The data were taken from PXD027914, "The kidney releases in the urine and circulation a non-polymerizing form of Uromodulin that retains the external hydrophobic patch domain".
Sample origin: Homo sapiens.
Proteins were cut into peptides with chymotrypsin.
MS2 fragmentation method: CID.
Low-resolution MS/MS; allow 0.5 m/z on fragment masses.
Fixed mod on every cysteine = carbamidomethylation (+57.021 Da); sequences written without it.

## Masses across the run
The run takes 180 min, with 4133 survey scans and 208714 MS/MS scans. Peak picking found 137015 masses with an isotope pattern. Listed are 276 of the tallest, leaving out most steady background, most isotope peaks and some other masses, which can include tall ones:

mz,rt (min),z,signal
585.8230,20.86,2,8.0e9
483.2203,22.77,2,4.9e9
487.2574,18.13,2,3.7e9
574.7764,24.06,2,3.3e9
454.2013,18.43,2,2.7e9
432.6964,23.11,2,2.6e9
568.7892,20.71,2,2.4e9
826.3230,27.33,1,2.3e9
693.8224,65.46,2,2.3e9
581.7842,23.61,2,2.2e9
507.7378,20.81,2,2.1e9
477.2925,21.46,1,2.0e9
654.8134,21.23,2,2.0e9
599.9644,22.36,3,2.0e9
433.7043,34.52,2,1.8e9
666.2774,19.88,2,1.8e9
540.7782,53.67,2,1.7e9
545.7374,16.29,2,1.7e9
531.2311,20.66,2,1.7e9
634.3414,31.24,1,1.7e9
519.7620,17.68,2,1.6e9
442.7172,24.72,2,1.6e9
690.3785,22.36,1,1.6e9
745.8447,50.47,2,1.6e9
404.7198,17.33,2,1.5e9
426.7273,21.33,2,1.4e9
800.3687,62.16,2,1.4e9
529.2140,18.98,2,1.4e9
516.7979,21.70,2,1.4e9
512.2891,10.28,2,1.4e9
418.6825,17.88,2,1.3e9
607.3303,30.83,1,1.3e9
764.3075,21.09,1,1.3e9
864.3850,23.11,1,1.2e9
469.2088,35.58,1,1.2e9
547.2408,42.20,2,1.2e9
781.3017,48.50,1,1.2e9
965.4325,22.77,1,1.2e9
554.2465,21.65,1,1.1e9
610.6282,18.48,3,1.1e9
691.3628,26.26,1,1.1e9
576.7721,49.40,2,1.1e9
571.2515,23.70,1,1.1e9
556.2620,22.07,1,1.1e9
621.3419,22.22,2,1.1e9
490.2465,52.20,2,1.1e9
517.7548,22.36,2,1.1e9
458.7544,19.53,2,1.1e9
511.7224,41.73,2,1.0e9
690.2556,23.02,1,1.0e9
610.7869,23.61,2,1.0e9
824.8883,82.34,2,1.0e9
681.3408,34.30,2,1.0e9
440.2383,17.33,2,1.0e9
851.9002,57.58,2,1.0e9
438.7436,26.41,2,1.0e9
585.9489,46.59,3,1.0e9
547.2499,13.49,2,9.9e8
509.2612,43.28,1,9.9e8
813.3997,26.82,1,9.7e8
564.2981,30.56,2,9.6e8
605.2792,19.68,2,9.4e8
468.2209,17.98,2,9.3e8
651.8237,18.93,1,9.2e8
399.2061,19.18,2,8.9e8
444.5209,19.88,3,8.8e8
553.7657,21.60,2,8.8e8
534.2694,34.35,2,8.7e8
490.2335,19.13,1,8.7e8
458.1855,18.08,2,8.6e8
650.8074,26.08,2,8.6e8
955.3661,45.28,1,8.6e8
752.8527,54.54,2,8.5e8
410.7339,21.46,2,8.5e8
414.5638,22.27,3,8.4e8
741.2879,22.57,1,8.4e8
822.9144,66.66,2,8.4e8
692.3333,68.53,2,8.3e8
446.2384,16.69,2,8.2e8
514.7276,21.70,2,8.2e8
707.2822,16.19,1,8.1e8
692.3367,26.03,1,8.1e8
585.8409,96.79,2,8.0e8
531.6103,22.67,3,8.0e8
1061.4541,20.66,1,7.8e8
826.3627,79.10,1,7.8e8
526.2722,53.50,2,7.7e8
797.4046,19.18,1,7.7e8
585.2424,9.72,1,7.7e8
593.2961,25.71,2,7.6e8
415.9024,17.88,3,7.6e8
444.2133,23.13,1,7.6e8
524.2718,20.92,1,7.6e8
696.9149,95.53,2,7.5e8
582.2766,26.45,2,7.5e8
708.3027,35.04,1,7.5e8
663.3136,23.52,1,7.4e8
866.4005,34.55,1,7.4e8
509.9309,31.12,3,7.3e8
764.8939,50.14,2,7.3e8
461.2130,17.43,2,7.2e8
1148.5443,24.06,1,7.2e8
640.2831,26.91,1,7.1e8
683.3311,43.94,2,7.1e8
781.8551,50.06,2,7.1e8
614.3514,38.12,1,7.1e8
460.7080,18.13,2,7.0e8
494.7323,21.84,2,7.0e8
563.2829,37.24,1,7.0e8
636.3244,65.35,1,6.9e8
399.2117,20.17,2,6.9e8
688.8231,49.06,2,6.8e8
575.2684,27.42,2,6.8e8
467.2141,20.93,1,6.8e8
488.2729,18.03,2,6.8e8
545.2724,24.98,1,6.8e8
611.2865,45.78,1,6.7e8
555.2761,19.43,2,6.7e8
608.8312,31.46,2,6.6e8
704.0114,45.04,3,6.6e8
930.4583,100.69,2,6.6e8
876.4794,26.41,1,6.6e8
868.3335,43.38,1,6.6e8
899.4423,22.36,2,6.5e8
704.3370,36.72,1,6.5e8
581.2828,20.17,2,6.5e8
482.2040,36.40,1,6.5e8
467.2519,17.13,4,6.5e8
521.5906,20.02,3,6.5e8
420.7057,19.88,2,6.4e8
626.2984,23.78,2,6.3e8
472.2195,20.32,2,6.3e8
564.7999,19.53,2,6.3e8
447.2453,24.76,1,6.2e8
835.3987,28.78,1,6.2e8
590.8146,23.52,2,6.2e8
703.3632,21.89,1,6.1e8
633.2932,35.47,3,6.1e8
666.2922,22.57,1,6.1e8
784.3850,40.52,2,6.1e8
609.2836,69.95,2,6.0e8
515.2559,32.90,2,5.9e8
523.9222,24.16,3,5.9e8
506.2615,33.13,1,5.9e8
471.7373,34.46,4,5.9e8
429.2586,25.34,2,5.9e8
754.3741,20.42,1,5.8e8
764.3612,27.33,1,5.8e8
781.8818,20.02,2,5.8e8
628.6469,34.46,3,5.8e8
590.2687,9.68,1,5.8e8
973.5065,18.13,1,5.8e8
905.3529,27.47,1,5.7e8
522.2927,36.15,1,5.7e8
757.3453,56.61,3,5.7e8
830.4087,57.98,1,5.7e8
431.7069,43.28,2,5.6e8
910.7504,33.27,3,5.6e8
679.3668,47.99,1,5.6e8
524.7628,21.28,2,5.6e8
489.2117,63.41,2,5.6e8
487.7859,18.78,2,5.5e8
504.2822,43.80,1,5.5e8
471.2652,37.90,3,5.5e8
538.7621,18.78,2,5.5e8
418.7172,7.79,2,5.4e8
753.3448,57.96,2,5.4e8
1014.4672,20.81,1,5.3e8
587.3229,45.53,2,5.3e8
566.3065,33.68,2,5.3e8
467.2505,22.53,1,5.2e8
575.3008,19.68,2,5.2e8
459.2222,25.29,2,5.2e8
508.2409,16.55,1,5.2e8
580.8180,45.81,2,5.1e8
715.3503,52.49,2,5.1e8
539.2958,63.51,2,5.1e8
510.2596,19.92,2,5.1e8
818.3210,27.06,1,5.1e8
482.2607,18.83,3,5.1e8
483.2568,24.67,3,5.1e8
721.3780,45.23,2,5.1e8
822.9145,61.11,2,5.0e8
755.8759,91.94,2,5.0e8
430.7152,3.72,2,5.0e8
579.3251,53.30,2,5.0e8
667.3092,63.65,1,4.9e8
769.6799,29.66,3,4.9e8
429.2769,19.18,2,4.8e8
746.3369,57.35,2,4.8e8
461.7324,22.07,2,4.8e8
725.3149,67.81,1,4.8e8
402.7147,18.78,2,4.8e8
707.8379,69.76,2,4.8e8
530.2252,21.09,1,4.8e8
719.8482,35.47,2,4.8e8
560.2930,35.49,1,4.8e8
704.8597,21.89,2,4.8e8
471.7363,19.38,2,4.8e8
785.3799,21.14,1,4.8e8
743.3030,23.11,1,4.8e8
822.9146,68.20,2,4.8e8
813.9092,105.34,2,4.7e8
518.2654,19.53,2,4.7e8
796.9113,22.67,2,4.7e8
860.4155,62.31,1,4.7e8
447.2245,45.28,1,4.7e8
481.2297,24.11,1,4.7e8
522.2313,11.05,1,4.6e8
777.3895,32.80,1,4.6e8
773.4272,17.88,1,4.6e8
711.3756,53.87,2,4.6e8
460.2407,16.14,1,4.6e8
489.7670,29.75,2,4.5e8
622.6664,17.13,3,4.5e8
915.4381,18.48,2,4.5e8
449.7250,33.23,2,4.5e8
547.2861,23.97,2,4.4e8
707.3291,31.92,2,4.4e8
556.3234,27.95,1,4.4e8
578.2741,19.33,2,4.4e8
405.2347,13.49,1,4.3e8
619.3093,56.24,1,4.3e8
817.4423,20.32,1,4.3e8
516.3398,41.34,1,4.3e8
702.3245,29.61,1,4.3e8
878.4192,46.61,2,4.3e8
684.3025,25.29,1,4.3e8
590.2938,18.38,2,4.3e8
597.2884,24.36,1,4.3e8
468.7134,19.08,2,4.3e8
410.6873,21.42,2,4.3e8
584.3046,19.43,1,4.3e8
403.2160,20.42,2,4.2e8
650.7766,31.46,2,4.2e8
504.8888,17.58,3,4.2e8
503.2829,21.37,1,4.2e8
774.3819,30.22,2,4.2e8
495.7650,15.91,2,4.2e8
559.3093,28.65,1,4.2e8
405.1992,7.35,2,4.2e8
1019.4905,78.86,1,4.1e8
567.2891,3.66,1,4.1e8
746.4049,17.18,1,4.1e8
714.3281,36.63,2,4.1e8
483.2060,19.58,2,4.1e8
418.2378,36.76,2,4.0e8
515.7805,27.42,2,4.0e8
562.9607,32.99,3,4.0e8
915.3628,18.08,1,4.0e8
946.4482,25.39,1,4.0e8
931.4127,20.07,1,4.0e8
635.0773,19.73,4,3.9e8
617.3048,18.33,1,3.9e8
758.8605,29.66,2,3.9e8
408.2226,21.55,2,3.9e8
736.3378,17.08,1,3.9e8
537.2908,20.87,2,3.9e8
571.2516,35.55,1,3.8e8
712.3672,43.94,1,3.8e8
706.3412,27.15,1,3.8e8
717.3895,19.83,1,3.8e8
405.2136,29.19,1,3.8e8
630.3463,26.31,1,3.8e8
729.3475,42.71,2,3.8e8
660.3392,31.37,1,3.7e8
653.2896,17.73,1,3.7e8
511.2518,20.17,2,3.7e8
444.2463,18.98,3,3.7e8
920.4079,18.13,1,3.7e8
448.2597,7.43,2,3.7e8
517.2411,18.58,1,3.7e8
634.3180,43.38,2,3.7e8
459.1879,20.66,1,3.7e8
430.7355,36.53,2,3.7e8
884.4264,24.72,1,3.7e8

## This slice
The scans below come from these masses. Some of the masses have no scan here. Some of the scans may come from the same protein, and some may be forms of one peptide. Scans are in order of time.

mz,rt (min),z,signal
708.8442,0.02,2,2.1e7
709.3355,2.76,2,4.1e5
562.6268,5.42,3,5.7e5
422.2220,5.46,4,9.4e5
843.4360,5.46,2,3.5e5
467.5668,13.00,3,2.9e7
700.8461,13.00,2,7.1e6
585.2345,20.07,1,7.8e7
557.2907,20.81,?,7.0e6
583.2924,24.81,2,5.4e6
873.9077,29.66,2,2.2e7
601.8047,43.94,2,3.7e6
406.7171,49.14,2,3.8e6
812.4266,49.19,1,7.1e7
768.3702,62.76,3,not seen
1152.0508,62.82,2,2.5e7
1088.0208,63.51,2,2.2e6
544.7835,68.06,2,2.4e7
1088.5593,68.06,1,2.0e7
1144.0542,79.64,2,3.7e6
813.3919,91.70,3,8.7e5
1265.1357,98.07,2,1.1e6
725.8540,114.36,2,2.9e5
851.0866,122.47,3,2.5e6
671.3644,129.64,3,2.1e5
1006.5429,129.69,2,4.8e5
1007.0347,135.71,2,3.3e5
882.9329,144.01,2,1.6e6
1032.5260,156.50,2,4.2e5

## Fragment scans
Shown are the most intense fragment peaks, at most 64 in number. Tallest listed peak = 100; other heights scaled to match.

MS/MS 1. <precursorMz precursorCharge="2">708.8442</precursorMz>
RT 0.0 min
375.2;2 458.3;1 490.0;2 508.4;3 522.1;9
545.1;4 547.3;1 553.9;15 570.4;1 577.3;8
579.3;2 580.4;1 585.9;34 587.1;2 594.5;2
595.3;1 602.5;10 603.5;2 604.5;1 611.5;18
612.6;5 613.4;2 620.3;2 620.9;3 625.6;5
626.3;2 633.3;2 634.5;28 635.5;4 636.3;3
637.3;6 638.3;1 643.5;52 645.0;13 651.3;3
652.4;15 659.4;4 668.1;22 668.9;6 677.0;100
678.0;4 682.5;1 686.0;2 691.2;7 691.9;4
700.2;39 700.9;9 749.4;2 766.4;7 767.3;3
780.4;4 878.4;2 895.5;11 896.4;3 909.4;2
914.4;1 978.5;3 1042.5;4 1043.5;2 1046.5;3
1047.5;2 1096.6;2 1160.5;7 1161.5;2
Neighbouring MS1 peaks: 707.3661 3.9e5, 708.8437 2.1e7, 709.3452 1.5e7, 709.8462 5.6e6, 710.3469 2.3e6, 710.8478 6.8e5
Interpretation: KKNHEEEM[+15.9949]KDL, probability 0.99
From: Keratin, type I cytoskeletal 10 (KRT10, P13645) (or a close relative), a common contaminant
Annotation:
b10 2+: 643.5
precursor-H2O 2+: 700.2
b9 2+: 585.9
y10 2+: 645.0
b7: 895.5
y4 or b8 2+: 522.1
b6: 766.4
y9: 1160.5
b5: 637.3
b8: 1042.5
y6: 780.4
y8: 1046.5
y5: 651.3
b4: 508.4
b6 isotope: 767.3
b7 isotope: 896.4
y5-H2O: 633.3
y7: 909.4
y3: 375.2
b5-NH3: 620.3
b8 isotope: 1043.5
y8 isotope: 1047.5
y9 isotope: 1161.5
b5 isotope: 638.3

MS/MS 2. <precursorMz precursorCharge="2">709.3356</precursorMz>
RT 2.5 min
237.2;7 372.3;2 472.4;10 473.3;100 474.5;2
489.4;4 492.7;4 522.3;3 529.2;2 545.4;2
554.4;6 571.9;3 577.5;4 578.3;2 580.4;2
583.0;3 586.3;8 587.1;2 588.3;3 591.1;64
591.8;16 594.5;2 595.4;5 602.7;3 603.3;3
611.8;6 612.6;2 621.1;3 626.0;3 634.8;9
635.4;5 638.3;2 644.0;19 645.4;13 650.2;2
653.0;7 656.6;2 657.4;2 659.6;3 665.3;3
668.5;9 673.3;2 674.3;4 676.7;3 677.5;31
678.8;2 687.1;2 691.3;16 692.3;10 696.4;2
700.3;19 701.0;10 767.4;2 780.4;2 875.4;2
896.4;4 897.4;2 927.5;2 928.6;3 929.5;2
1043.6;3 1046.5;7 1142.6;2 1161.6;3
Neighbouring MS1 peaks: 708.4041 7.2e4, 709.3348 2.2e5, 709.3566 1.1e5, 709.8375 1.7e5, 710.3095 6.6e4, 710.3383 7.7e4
Relative to scan 1, this peptide measures about 0.98 Da heavier. The peaks in common include scan 1's b9 2+, b10 2+, y6, y8 and y10 2+.
Interpretation: KKN[+0.9840]HEEEM[+15.9949]KDL, probability 0.98
From: Keratin, type I cytoskeletal 10 (KRT10, P13645) (or a close relative), a common contaminant
Annotation:
b10 2+: 644.0
precursor-H2O 2+: 700.3
y10 2+: 645.4
b10-H2O 2+: 634.8
b9 2+: 586.3
y8: 1046.5
b7: 896.4
y9: 1161.6
y4: 522.3
b8: 1043.6
b6: 767.4
b5: 638.3
b7 isotope: 897.4
y6: 780.4
b3: 372.3

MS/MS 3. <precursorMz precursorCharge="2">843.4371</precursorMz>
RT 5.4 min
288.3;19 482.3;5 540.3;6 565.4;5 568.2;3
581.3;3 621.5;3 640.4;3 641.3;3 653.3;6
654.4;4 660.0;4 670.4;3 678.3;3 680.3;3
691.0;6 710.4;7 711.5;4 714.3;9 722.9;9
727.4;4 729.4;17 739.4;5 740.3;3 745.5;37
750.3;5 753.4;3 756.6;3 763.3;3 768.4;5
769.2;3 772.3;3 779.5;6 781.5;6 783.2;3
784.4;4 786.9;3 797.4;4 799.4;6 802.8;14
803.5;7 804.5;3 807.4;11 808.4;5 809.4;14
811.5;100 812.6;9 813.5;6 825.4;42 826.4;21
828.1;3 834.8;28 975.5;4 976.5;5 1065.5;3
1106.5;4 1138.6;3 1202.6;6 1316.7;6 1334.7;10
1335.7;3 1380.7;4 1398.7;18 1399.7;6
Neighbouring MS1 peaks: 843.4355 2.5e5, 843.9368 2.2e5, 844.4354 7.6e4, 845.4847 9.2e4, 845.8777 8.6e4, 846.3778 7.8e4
Interpretation: LKKNHEEEM[+15.9949]KDLR, probability 0.99
From: Keratin, type I cytoskeletal 10 (KRT10, P13645) (or a close relative), a common contaminant
Annotation:
y2: 288.3
b11: 1398.7
y6: 807.4
y11 2+: 722.9
y10: 1316.7
b11 isotope: 1399.7
y9: 1202.6
y6 isotope: 808.4
b6: 750.3
b11-H2O: 1380.7
b5: 621.5
y8: 1065.5
y12 2+: 786.9
y5: 678.3
b9-NH3: 1138.6

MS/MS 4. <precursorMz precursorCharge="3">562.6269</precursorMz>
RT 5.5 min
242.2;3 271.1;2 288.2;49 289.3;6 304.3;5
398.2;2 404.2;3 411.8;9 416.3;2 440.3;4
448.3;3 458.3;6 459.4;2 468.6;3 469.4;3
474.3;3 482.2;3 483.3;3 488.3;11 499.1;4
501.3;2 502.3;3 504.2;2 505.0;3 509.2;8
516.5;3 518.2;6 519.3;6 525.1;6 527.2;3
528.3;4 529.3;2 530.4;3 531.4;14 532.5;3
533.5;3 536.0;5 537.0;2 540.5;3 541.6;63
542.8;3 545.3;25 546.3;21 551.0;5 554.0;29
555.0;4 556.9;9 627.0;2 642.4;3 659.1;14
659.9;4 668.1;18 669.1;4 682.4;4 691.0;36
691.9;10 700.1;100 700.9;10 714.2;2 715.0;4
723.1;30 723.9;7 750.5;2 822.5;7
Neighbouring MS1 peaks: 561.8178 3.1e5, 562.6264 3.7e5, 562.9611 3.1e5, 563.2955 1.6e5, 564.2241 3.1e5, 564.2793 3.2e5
Same neutral mass as scan 3, in a different charge state and at about the same time. Shared peaks include that scan's b6, y2 and y11 2+.
Interpretation: LKKNHEEEM[+15.9949]KDLR, probability 0.99
From: Keratin, type I cytoskeletal 10 (KRT10, P13645) (or a close relative), a common contaminant
Annotation:
b11 2+: 700.1
y2: 288.2
b11-H2O 2+: 691.0
y11 2+: 723.1
y4: 531.4
y10 2+: 659.1
precursor-H2O 3+: 556.9
b2: 242.2
y4 isotope: 532.5
b6: 750.5

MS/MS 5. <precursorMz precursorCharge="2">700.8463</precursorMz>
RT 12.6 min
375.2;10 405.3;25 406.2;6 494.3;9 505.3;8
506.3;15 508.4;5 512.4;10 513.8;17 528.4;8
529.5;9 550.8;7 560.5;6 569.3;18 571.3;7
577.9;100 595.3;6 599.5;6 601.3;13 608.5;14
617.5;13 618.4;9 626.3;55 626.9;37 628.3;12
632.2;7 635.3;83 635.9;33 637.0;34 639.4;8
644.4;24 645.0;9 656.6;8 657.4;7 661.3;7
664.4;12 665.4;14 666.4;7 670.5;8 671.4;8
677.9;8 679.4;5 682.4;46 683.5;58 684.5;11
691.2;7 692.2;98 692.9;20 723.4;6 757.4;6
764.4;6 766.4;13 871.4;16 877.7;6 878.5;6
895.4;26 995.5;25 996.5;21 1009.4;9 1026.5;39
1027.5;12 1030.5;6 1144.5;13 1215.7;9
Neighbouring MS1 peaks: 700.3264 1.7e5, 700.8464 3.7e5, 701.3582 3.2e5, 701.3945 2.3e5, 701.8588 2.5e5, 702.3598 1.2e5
Against scan 1, this peptide measures about 16.00 Da lighter. Recurring here: that scan's b4, b6, b7 and y3. Moved by the same mass, divided by the ion's charge: that scan's b8 to 1026.5, b9 2+ to 577.9, y5 to 635.3, y6 to 764.4, y8 to 1030.5.
Interpretation: KKNHEEEMKDL, probability 0.99
From: Keratin, type I cytoskeletal 10 (KRT10, P13645) (or a close relative), a common contaminant
Annotation:
b9 2+: 577.9
precursor-H2O 2+: 692.2
y5: 635.3
b8: 1026.5
y10 2+: 637.0
b7: 895.4
b8 2+: 513.8
y4: 506.3
y9: 1144.5
b6: 766.4
b8 isotope: 1027.5
y3: 375.2
b8-NH3: 1009.4
y8: 1030.5
b7-NH3: 878.5
y6: 764.4
b4: 508.4

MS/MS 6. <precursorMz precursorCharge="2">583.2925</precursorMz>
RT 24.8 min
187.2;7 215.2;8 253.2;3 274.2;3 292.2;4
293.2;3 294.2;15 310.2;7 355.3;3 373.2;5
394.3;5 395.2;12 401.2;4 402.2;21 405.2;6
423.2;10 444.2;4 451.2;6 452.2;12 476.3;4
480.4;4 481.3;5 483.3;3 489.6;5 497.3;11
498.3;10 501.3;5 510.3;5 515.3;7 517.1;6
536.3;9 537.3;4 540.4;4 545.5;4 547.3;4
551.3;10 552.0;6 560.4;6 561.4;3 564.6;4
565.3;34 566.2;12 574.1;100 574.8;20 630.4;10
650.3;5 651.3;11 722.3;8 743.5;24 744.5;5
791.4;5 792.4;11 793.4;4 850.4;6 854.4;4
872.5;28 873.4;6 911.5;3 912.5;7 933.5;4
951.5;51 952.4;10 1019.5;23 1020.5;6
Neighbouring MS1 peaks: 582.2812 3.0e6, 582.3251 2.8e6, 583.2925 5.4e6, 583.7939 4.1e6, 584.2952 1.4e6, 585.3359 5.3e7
Interpretation: TLTKADLEM[+15.9949]Q, probability 0.99
From: Keratin, type I cytoskeletal 10 (KRT10, P13645) (or a close relative), a common contaminant
Annotation:
precursor-H2O 2+: 574.1
y8: 951.5
b8: 872.5
b7: 743.5
b9: 1019.5
y2: 294.2
y5: 651.3
b5-H2O: 497.3
b6: 630.4
y3: 423.2
y8 isotope: 952.4
y4: 536.3
y6: 722.3
b2: 215.2
b5: 515.3
a2: 187.2
b9 isotope: 1020.5
b8 isotope: 873.4
y3-H2O: 405.2
y7: 850.4
b7 isotope: 744.5
b8-H2O: 854.4
y8 2+: 476.3
y8-H2O: 933.5
b4: 444.2
y4 isotope: 537.3

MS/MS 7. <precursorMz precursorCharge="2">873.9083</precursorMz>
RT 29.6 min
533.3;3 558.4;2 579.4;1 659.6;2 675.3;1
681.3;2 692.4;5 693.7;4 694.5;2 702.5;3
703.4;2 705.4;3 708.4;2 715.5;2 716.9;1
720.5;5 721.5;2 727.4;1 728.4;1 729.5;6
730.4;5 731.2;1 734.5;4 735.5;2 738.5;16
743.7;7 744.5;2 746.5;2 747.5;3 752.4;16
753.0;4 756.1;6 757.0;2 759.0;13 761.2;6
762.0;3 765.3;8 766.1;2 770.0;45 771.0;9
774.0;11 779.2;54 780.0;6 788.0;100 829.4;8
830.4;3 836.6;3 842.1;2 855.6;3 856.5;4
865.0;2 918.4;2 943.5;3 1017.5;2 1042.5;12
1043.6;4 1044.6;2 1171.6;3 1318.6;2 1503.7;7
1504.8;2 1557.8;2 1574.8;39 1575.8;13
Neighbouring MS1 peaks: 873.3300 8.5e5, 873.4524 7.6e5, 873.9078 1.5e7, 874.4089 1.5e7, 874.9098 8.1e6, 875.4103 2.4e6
Interpretation: RNVSTGDVNVEM[+15.9949]NAAPG, probability 0.99
From: Keratin, type I cytoskeletal 10 (KRT10, P13645) (or a close relative), a common contaminant
Annotation:
b15 2+: 788.0
b15: 1574.8
b14 2+: 752.4
b15 isotope: 1575.8
b10: 1042.5
b8: 829.4
b14: 1503.7
b7: 730.4
b10 isotope: 1043.6
b11: 1171.6
b9: 943.5
y7: 705.4
b8 isotope: 830.4
a7: 702.5
y9: 918.4
precursor-H2O 2+: 865.0
b14 isotope: 1504.8
b12: 1318.6
b7 isotope: 731.2

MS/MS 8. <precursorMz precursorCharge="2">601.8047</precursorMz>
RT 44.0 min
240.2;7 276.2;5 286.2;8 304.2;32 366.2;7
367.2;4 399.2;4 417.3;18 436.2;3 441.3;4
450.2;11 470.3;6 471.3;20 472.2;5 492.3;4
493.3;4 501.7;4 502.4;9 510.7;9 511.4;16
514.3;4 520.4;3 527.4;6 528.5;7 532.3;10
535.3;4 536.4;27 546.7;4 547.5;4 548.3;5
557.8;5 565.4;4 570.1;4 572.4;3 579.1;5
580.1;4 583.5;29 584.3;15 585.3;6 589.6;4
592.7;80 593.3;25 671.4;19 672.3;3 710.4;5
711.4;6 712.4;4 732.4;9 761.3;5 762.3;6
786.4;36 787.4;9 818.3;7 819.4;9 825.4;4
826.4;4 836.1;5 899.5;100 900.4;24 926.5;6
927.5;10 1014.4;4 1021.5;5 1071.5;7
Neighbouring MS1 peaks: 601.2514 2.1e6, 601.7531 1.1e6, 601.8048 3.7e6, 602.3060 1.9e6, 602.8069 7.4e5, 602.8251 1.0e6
Interpretation: RQSVEADIN[+0.9840]GL, probability 0.98
From: Keratin, type I cytoskeletal 10 (KRT10, P13645) (or a close relative), a common contaminant
Annotation:
b8: 899.5
precursor-H2O 2+: 592.7
b7: 786.4
y3: 304.2
b10 2+: 536.4
b4: 471.3
b6: 671.4
y4: 417.3
b8 2+: 450.2
y5: 532.3
b7 isotope: 787.4
y7: 732.4
y3-H2O: 286.2
b10: 1071.5
b4 isotope: 472.2
y4-H2O: 399.2
y5-H2O: 514.3
b9: 1014.4
a5: 572.4
b6 isotope: 672.3

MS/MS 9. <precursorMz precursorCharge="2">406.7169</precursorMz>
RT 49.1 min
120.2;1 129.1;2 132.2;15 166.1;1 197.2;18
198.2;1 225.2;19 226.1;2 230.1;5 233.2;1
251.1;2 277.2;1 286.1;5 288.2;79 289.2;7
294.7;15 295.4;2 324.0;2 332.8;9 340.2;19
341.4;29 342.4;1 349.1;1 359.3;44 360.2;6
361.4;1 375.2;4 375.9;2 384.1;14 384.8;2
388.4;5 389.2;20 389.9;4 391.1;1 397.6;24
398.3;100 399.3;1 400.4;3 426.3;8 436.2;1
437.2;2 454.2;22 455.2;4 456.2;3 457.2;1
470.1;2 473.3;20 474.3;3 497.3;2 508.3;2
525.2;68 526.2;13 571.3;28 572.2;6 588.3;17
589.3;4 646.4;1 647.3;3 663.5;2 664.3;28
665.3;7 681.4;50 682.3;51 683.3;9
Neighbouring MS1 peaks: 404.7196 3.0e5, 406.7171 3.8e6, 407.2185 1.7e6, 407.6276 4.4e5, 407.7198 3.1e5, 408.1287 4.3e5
Interpretation: [-17.0265]-QIDNARL, probability 0.95
From: Keratin, type I cytoskeletal 10 (KRT10, P13645) (or a close relative), a common contaminant
Annotation:
y2: 288.2
b5: 525.2
b6: 681.4
y3: 359.3
b6 2+ or y3-H2O: 341.4
y5-NH3: 571.3
b6-NH3: 664.3
precursor-H2O 2+: 397.6
b4: 454.2
y4: 473.3
b2: 225.2
b3: 340.2
a2: 197.2
y5: 588.3
y1: 132.2
y5 2+: 294.7
b5 isotope: 526.2
a4: 426.3
b6-NH3 isotope: 665.3
y5-NH3 isotope: 572.2
y3 isotope: 360.2
y5 isotope: 589.3
b4 isotope: 455.2
y4 isotope: 474.3
a5: 497.3
b5-NH3: 508.3
b4-NH3: 437.2

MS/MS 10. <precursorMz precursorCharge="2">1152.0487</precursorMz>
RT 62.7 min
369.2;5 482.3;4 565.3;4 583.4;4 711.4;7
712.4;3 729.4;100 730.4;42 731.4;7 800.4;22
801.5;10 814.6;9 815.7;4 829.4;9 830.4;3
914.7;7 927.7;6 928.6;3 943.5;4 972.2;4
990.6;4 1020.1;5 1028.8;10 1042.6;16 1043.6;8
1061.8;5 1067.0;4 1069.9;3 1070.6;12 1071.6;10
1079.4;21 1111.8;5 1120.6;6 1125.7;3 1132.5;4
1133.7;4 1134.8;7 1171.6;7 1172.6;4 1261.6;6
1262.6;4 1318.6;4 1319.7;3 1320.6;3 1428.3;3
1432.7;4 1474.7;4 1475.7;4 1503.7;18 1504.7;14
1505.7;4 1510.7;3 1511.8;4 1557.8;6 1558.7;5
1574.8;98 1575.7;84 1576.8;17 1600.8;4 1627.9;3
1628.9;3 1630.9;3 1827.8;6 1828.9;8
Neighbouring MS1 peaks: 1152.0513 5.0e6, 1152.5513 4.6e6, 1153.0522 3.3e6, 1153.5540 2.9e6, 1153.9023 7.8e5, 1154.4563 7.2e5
Compared with scan 7, this peptide measures about 556.28 Da heavier. Recurring here: that scan's b8, b9, b10, b11, b12, b14 and b15. Moved by the same mass: scan 7's y7 to 1261.6 (y12 here), y9 to 1474.7 (y14 here).
Interpretation: RNVSTGDVNVEM[+15.9949]NAAPGVDLTQ, probability 0.99
From: Keratin, type I cytoskeletal 10 (KRT10, P13645) (or a close relative), a common contaminant
Annotation:
y7: 729.4
b15: 1574.8
b15 isotope: 1575.7
y8: 800.4
b21 2+: 1079.4
b14: 1503.7
b10: 1042.6
b14 isotope: 1504.7
b20 2+: 1028.8
b8: 829.4
b10 isotope: 1043.6
y18-H2O: 1828.9
b11: 1171.6
y7-H2O: 711.4
b15-NH3: 1557.8
b18: 1827.8
y12: 1261.6
b15-NH3 isotope: 1558.7
y12 isotope: 1262.6
b13: 1432.7
b11 isotope: 1172.6
b9: 943.5
a14: 1475.7
b12: 1318.6
y14: 1474.7
y11: 1132.5
b8 isotope: 830.4
b12 isotope: 1319.7

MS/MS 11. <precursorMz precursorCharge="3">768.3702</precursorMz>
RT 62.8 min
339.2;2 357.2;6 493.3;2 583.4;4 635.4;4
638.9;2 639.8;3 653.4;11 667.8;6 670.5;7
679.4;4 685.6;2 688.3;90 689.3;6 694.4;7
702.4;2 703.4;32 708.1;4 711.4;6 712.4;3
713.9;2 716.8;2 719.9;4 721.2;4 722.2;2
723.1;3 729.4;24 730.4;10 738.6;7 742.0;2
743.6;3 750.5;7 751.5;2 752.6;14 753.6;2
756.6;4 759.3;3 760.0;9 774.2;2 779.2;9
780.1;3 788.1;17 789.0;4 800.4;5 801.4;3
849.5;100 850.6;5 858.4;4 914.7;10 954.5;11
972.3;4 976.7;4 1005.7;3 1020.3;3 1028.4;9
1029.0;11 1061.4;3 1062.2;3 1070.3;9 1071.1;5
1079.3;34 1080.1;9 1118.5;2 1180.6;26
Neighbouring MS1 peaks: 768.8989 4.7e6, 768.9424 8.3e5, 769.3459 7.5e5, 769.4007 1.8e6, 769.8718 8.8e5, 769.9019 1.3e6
The same neutral mass as scan 10, in a different charge state and at about the same time. The peaks in common include scan 10's b20 2+, b21 2+, y7 and y8.
Interpretation: RNVSTGDVNVEM[+15.9949]NAAPGVDLTQ, probability 0.90
From: Keratin, type I cytoskeletal 10 (KRT10, P13645) (or a close relative), a common contaminant
Annotation:
b21 2+: 1079.3
y7: 729.4
b15 2+: 788.1
b14 2+: 752.6
b18 2+: 914.7
b21-H2O 2+: 1070.3
b20 2+: 1028.4
y7-H2O: 711.4
y8: 800.4
y7-H2O isotope: 712.4
y8 isotope: 801.4
b13 2+: 716.8

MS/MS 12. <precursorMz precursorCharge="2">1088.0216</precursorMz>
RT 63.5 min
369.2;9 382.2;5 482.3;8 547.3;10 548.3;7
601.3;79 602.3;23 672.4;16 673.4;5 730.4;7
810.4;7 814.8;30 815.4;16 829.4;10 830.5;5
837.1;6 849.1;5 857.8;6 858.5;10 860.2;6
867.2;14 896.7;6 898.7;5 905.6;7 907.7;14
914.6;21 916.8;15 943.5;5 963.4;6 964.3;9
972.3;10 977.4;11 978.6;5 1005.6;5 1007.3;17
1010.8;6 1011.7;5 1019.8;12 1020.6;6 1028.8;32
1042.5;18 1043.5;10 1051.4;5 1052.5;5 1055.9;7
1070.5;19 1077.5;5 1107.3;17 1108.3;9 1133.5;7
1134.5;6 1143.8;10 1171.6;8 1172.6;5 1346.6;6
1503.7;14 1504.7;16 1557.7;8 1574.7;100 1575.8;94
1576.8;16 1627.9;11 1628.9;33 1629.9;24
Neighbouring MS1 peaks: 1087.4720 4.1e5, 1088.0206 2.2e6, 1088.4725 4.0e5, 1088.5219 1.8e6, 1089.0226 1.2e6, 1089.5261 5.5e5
Relative to scan 10, this peptide measures about 128.05 Da lighter. The peaks in common include scan 10's b8, b9, b10, b11, b14, b15 and b20 2+. Moved by the same mass: scan 10's y7 to 601.3 (y6 here), y8 to 672.4 (y7 here), y12 to 1133.5 (y11 here), y14 to 1346.6 (y13 here).
Interpretation: RNVSTGDVNVEM[+15.9949]NAAPGVDLT, probability 0.99
From: Keratin, type I cytoskeletal 10 (KRT10, P13645) (or a close relative), a common contaminant
Annotation:
b15: 1574.7
b15 isotope: 1575.8
y6: 601.3
b20 2+: 1028.8
y6 isotope: 602.3
b18 2+: 914.6
b10: 1042.5
y7: 672.4
b14 isotope: 1504.7
b14: 1503.7
b8: 829.4
b10 isotope: 1043.5
b15-NH3: 1557.7
b11: 1171.6
b7: 730.4
y11: 1133.5
y13: 1346.6
y11 isotope: 1134.5
b8 isotope: 830.5
y7 isotope: 673.4
b11 isotope: 1172.6
b9: 943.5

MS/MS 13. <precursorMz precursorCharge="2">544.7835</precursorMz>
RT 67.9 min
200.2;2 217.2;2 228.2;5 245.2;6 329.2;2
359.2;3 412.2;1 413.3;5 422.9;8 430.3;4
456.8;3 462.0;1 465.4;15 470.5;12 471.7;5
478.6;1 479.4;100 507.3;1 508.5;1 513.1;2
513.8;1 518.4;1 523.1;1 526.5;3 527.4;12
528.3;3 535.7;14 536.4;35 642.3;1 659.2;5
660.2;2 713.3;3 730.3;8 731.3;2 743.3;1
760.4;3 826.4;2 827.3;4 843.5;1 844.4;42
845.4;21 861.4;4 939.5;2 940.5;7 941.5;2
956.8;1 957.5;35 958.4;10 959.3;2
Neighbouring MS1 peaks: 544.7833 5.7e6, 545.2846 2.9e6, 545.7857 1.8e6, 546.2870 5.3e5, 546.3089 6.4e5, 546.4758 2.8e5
Interpretation: NLTTDNANIL, probability 0.99
From: Keratin, type I cytoskeletal 10 (KRT10, P13645) (or a close relative), a common contaminant
Annotation:
b8: 844.4
b9: 957.5
b8 isotope: 845.4
precursor-H2O 2+: 535.7
y5-NH3 or b5-H2O: 527.4
b9 isotope: 958.4
b7: 730.3
b9-NH3: 940.5
y2: 245.2
b2: 228.2
b8-NH3: 827.3
y8: 861.4
y7: 760.4
b7-NH3: 713.3
y3: 359.2
a2: 200.2
b3: 329.2
b8-H2O: 826.4
b7 isotope: 731.3
b9-H2O: 939.5
b9-NH3 isotope: 941.5

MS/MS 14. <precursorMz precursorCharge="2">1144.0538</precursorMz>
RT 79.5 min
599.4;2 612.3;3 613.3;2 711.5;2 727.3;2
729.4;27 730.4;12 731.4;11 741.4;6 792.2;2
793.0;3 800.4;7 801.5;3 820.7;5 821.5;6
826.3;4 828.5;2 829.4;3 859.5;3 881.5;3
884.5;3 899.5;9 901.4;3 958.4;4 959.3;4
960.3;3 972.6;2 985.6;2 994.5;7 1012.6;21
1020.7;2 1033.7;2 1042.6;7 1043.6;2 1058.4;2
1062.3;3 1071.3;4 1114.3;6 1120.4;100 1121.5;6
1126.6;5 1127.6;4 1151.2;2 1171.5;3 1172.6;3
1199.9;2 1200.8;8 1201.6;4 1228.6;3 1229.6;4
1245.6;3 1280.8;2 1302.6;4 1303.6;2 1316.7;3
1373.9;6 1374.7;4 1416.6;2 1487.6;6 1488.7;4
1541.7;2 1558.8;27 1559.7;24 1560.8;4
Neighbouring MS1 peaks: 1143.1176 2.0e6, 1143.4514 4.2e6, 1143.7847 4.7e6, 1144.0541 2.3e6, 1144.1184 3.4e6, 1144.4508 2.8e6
Compared with scan 10, the neutral mass is about 15.99 Da lighter. Shared peaks include that scan's b8, b10, b11, y7 and y8. Shifted by that mass: scan 10's b12 to 1302.6, b13 to 1416.6, b14 to 1487.6, b15 to 1558.8, y12 to 1245.6.
Interpretation: RNVSTGDVNVEMNAAPGVDLTQ, probability 0.99
From: Keratin, type I cytoskeletal 10 (KRT10, P13645) (or a close relative), a common contaminant
Annotation:
y7: 729.4
b15: 1558.8
b15 isotope: 1559.7
b7: 730.4
b10: 1042.6
y8: 800.4
b14: 1487.6
b14 isotope: 1488.7
b12: 1302.6
b11: 1171.5
y12-NH3: 1228.6
b11 isotope: 1172.6
b8: 829.4
y12: 1245.6
b10 isotope: 1043.6
b15-NH3: 1541.7
b12 isotope: 1303.6
b13: 1416.6
y10: 985.6

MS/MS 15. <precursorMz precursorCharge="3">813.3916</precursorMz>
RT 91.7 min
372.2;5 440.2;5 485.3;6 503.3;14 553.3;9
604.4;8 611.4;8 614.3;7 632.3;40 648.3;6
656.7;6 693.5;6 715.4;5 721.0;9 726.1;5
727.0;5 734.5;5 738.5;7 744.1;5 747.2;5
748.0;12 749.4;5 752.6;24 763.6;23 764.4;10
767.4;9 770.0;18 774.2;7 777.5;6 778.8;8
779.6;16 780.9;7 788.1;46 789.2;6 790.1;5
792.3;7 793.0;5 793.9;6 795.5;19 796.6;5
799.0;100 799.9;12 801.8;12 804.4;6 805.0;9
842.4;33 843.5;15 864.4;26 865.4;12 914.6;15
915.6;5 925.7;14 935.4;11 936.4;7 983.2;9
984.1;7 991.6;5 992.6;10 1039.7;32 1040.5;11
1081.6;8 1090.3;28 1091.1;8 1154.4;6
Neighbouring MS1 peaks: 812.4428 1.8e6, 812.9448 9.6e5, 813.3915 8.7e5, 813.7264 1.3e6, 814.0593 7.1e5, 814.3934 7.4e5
Interpretation: RNVSTGDVNVEM[+15.9949]NAAPGVDLTQL + a sodium ion in place of a proton (+21.982 Da) (site open), probability 0.40
From: Keratin, type I cytoskeletal 10 (KRT10, P13645) (or a close relative), a common contaminant, if the peptide is right
Annotation:
b15 2+: 788.1
b20 2+: 1039.7
b21 2+: 1090.3
y8: 864.4
b14 2+: 752.6
b18 2+: 914.6
y8 isotope: 865.4
y9: 935.4
b19 2+: 983.2
y7: 767.4
y5: 611.4
y9 isotope: 936.4
b4-NH3: 440.2
y7-H2O: 749.4

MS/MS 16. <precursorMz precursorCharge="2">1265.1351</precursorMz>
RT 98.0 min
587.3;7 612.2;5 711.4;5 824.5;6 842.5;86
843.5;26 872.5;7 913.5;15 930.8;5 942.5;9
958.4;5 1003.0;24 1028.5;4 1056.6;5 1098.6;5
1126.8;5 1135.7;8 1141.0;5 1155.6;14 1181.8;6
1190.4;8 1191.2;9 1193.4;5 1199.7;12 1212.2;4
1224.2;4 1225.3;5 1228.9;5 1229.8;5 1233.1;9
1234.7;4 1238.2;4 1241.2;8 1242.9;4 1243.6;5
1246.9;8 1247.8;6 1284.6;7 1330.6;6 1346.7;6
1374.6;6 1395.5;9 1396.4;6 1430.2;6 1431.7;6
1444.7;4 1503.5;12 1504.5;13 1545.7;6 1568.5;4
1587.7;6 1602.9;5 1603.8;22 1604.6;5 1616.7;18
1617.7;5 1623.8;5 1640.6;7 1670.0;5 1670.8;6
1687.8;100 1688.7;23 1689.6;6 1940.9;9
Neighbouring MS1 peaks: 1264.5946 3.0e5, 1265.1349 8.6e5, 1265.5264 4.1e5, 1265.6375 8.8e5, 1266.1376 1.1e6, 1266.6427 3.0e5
Interpretation: LRNVSTGDVNVEM[+15.9949]NAAPGVDLTQL, probability 0.99
From: Keratin, type I cytoskeletal 10 (KRT10, P13645) (or a close relative), a common contaminant
Annotation:
b16: 1687.8
y8: 842.5
b8: 843.5
b16 isotope: 1688.7
b15: 1616.7
y9: 913.5
b11: 1155.6
b23 2+ or y23-H2O 2+: 1199.7
b19: 1940.9
b9: 942.5
b12: 1284.6
b13: 1431.7
b16-NH3: 1670.8
b14: 1545.7
y13: 1374.6
y15: 1587.7
y8-H2O: 824.5
b10: 1056.6
y11: 1098.6
b7-NH3: 711.4
b15 isotope: 1617.7
a10: 1028.5

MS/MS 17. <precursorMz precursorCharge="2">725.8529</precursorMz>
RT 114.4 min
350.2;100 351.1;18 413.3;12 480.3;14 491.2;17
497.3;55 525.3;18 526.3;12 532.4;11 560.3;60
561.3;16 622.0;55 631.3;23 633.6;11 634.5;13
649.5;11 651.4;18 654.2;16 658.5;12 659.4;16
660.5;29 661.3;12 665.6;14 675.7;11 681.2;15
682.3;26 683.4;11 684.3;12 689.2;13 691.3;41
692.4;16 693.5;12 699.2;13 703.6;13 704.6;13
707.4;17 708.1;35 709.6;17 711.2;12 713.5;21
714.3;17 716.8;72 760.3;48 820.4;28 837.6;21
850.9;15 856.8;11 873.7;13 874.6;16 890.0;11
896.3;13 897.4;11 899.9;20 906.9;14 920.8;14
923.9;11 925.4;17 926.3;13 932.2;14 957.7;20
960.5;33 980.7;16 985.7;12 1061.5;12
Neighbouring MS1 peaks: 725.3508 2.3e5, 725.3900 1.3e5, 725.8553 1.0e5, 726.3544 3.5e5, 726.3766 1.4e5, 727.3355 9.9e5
Interpretation: unassigned

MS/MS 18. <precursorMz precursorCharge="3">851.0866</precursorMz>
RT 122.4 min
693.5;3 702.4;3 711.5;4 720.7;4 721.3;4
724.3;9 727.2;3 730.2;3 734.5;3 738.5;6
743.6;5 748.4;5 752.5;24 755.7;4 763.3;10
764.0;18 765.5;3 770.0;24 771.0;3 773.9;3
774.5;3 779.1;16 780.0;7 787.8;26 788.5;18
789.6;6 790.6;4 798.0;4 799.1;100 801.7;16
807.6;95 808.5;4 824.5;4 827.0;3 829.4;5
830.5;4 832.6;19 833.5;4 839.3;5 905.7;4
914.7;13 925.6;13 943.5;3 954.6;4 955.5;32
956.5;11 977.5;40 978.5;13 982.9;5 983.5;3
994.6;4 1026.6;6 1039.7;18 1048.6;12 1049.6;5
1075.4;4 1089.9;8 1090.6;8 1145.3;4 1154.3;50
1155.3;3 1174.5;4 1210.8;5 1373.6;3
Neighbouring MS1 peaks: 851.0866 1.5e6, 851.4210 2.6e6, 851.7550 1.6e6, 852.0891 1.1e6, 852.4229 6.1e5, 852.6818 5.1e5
Interpretation: RNVSTGDVNVEM[+15.9949]NAAPGVDLTQLL and a sodium ion in place of a proton (+21.982 Da), position not fixed by the fragments, probability 0.40
From: Keratin, type I cytoskeletal 10 (KRT10, P13645) (or a close relative), a common contaminant, if the peptide is right
Annotation:
b22 2+: 1154.3
y9: 977.5
b15 2+: 787.8
b14 2+: 752.5
b20 2+: 1039.7
b15-H2O 2+: 779.1
y9 isotope: 978.5
b18 2+: 914.7
y10: 1048.6
y6: 724.3
b8: 829.4
y10 isotope: 1049.6
b9: 943.5

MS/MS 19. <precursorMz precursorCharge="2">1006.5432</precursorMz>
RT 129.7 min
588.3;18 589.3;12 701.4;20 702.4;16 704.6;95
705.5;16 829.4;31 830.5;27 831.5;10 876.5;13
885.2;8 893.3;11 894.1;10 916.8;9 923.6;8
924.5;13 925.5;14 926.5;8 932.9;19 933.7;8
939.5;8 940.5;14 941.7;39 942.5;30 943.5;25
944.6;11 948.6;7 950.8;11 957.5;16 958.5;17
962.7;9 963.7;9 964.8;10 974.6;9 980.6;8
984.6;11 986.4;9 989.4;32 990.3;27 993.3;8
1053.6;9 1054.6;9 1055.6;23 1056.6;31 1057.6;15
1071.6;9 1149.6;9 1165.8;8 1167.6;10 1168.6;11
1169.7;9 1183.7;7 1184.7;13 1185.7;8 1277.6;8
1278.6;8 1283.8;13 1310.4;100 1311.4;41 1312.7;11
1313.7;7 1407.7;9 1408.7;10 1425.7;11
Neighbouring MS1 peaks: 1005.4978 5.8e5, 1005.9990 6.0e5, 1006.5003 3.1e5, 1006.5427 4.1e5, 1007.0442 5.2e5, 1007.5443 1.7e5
Interpretation: NLTTDNANILLQIDNARL, probability 0.90
From: Keratin, type I cytoskeletal 10 (KRT10, P13645) (or a close relative), a common contaminant
Annotation:
y7: 829.4
y8: 942.5
y9: 1055.6
y6: 701.4
y5: 588.3
b9: 957.5
b9-NH3: 940.5
y8-H2O: 924.5
y10: 1168.6
b13-NH3 isotope: 1408.7
b13-NH3: 1407.7
y10 isotope: 1169.7
b10-NH3: 1053.6
b9-H2O: 939.5
b11-H2O: 1165.8
b11: 1183.7

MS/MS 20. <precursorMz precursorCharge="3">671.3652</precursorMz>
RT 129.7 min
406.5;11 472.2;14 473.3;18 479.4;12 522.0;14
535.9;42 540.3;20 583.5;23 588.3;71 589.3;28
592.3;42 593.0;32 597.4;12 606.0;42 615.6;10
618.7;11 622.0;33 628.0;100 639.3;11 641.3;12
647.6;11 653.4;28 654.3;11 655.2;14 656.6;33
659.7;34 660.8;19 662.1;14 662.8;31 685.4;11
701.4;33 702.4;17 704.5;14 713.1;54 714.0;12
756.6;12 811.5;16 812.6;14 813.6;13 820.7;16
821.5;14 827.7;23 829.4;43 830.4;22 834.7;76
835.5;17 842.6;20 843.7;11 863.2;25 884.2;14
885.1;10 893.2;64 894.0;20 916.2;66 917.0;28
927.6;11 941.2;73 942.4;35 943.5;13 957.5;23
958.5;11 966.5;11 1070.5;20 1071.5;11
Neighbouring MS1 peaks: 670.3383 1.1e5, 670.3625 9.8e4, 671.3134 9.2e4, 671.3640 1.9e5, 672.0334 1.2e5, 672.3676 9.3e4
Same neutral mass as scan 19, at another charge and at about the same time. Recurring here: that scan's b9, y5, y6 and y7.
Interpretation: NLTTDNANILLQIDNARL, probability 0.99
From: Keratin, type I cytoskeletal 10 (KRT10, P13645) (or a close relative), a common contaminant
Annotation:
b17 2+: 941.2
y5: 588.3
y16 2+: 893.2
b13 2+: 713.1
y7: 829.4
b10 2+: 535.9
b11 2+: 592.3
y6: 701.4
b12 2+: 656.6
y5 isotope: 589.3
b16 2+: 863.2
b15 2+: 827.7
b9: 957.5
y7 isotope: 830.4
b10: 1070.5
y15 2+: 842.6
y4: 473.3
y6 isotope: 702.4
y7-H2O: 811.5
b6-H2O: 641.3
b9 2+: 479.4
b10 isotope: 1071.5
b9 isotope: 958.5

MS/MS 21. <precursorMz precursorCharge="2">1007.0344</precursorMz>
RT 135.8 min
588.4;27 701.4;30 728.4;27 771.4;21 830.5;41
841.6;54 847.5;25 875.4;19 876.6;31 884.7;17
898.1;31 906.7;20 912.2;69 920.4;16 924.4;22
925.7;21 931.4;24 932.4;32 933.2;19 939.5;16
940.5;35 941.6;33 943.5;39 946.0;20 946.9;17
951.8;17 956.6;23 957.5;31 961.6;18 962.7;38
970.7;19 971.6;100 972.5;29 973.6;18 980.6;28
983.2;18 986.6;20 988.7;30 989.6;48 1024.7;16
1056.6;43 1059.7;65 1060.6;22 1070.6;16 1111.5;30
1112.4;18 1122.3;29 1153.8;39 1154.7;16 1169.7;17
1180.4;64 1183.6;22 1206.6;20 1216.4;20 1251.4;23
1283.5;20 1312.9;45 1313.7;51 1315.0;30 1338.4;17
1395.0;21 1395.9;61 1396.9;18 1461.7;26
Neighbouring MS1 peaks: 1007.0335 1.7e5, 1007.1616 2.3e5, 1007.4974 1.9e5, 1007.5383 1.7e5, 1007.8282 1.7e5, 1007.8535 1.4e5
Against scan 20, the neutral mass is about 0.98 Da heavier. Recurring here: scan 20's b9, b10, y5 and y6.
Interpretation: NLTTDNANILLQ[+0.9840]IDNARL, probability 0.90
From: Keratin, type I cytoskeletal 10 (KRT10, P13645) (or a close relative), a common contaminant
Annotation:
y9: 1056.6
y7: 830.5
y8: 943.5
b9: 957.5
y6: 701.4
y5: 588.4
b11: 1183.6
y10: 1169.7
b9-H2O: 939.5
b10: 1070.6

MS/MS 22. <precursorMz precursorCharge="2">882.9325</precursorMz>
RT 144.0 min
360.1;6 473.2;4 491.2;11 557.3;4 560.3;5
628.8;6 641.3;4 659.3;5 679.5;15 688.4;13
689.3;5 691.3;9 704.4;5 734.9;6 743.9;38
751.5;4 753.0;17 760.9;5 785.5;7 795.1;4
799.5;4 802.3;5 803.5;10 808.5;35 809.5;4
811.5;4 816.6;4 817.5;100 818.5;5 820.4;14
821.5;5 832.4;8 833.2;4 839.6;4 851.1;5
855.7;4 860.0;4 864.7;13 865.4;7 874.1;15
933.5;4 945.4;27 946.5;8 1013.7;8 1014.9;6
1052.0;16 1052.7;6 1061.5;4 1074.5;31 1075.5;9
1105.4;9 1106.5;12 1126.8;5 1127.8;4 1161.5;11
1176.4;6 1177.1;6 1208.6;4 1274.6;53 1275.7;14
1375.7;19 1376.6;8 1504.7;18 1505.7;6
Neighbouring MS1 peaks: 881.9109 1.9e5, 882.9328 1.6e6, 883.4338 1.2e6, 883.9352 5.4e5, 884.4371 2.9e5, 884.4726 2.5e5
Interpretation: KADLEM[+15.9949]QIESLTEEL, probability 0.99
From: Keratin, type I cytoskeletal 10 (KRT10, P13645) (or a close relative), a common contaminant
Annotation:
b14 2+: 817.5
b11: 1274.6
b13-H2O 2+: 743.9
b14-H2O 2+: 808.5
b9: 1074.5
b8: 945.4
b12: 1375.7
b13: 1504.7
b13 2+: 753.0
precursor-H2O 2+: 874.1
b12-H2O 2+: 679.5
b11 isotope: 1275.7
y7: 820.4
b12 2+: 688.4
b10: 1161.5
y4: 491.2
y6: 691.3
b9 isotope: 1075.5
b7: 832.4
b8 isotope: 946.5
b12 isotope: 1376.6
b13 isotope: 1505.7
y7 isotope: 821.5
b6: 704.4
y7-H2O: 802.3
y8: 933.5
b5: 557.3
y9: 1061.5
y10: 1208.6

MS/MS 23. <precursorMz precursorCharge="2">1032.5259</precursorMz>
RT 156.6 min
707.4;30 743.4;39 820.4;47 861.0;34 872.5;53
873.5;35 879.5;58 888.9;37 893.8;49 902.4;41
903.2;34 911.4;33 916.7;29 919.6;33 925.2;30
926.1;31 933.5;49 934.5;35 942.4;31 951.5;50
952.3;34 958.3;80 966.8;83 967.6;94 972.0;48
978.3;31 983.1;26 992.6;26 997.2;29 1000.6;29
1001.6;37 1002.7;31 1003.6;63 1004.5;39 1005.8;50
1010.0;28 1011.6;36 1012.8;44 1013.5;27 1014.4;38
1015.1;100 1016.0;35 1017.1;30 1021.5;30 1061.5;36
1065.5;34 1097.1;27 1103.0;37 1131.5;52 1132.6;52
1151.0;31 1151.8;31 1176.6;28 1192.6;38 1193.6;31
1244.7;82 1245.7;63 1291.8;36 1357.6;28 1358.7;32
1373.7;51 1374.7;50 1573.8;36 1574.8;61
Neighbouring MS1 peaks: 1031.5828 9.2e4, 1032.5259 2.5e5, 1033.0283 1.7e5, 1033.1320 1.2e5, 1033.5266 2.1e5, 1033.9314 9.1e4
Relative to scan 22, this peptide measures about 299.19 Da heavier. The peaks in common include that scan's y7, y8 and y9. Shifted by that mass: scan 22's b6 to 1003.6 (b9 here), b7 to 1131.5 (b10 here), b8 to 1244.7 (b11 here), b9 to 1373.7 (b12 here), b11 to 1573.8 (b14 here).
Interpretation: TLTKADLEMQIESLTEEL, probability 0.99
From: Keratin, type I cytoskeletal 10 (KRT10, P13645) (or a close relative), a common contaminant
Annotation:
b11: 1244.7
b9: 1003.6
b11 isotope: 1245.7
b8: 872.5
b10: 1131.5
b12: 1373.7
b12 isotope: 1374.7
y8: 933.5
y7: 820.4
b7: 743.4
b9 isotope: 1004.5
y10: 1192.6
y9: 1061.5
b14: 1573.8
y8 isotope: 934.5
b8 isotope: 873.5
y10 isotope: 1193.6
y16-H2O 2+: 916.7

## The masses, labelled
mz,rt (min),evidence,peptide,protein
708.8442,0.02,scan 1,KKNHEEEM[+15.9949]KDL,"KRT10 (or a close relative), a contaminant"
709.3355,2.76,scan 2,KKN[+0.9840]HEEEM[+15.9949]KDL,"KRT10 (or a close relative), a contaminant"
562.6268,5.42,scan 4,LKKNHEEEM[+15.9949]KDLR,"KRT10 (or a close relative), a contaminant"
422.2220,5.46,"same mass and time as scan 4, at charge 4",LKKNHEEEM[+15.9949]KDLR,"KRT10 (or a close relative), a contaminant"
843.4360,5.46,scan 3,LKKNHEEEM[+15.9949]KDLR,"KRT10 (or a close relative), a contaminant"
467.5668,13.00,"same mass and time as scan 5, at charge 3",KKNHEEEMKDL,"KRT10 (or a close relative), a contaminant"
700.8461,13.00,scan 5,KKNHEEEMKDL,"KRT10 (or a close relative), a contaminant"
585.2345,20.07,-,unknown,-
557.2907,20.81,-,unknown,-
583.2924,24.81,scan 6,TLTKADLEM[+15.9949]Q,"KRT10 (or a close relative), a contaminant"
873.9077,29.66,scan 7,RNVSTGDVNVEM[+15.9949]NAAPG,"KRT10 (or a close relative), a contaminant"
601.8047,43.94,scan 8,RQSVEADIN[+0.9840]GL,"KRT10 (or a close relative), a contaminant"
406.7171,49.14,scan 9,[-17.0265]-QIDNARL,"KRT10 (or a close relative), a contaminant"
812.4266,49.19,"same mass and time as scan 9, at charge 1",[-17.0265]-QIDNARL,"KRT10 (or a close relative), a contaminant"
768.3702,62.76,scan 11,RNVSTGDVNVEM[+15.9949]NAAPGVDLTQ,"KRT10 (or a close relative), a contaminant"
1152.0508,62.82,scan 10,RNVSTGDVNVEM[+15.9949]NAAPGVDLTQ,"KRT10 (or a close relative), a contaminant"
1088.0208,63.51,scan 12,RNVSTGDVNVEM[+15.9949]NAAPGVDLT,"KRT10 (or a close relative), a contaminant"
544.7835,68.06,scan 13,NLTTDNANIL,"KRT10 (or a close relative), a contaminant"
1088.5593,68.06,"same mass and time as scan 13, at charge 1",NLTTDNANIL,"KRT10 (or a close relative), a contaminant"
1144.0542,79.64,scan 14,RNVSTGDVNVEMNAAPGVDLTQ,"KRT10 (or a close relative), a contaminant"
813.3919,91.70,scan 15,RNVSTGDVNVEM[+15.9949]NAAPGVDLTQL with a sodium ion in place of a proton (+21.982 Da) (unlocalised) (only a guess),"KRT10 (or a close relative), a contaminant, if the peptide is right"
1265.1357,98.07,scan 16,LRNVSTGDVNVEM[+15.9949]NAAPGVDLTQL,"KRT10 (or a close relative), a contaminant"
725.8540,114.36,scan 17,unknown,-
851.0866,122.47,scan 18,RNVSTGDVNVEM[+15.9949]NAAPGVDLTQLL with a sodium ion in place of a proton (+21.982 Da); the site is not settled (only a guess),"KRT10 (or a close relative), a contaminant, if the peptide is right"
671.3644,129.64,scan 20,NLTTDNANILLQIDNARL,"KRT10 (or a close relative), a contaminant"
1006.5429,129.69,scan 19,NLTTDNANILLQIDNARL,"KRT10 (or a close relative), a contaminant"
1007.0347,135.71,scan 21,NLTTDNANILLQ[+0.9840]IDNARL,"KRT10 (or a close relative), a contaminant"
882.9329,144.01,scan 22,KADLEM[+15.9949]QIESLTEEL,"KRT10 (or a close relative), a contaminant"
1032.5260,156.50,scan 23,TLTKADLEMQIESLTEEL,"KRT10 (or a close relative), a contaminant"

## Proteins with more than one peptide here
- Scans 1, 2, 3, 4, 5, 6, 7, 8, 9, 10, 11, 12, 13, 14, 16, 19, 20, 21, 22 and 23: 13 peptides of Keratin, type I cytoskeletal 10 (KRT10, P13645), a common contaminant. These scans cover residues 212-229, 245-255, 263-280 and 283-317 of its 584 residues. 2 of the peptides could also come from a close relative. Scans 15 and 18 may belong here too.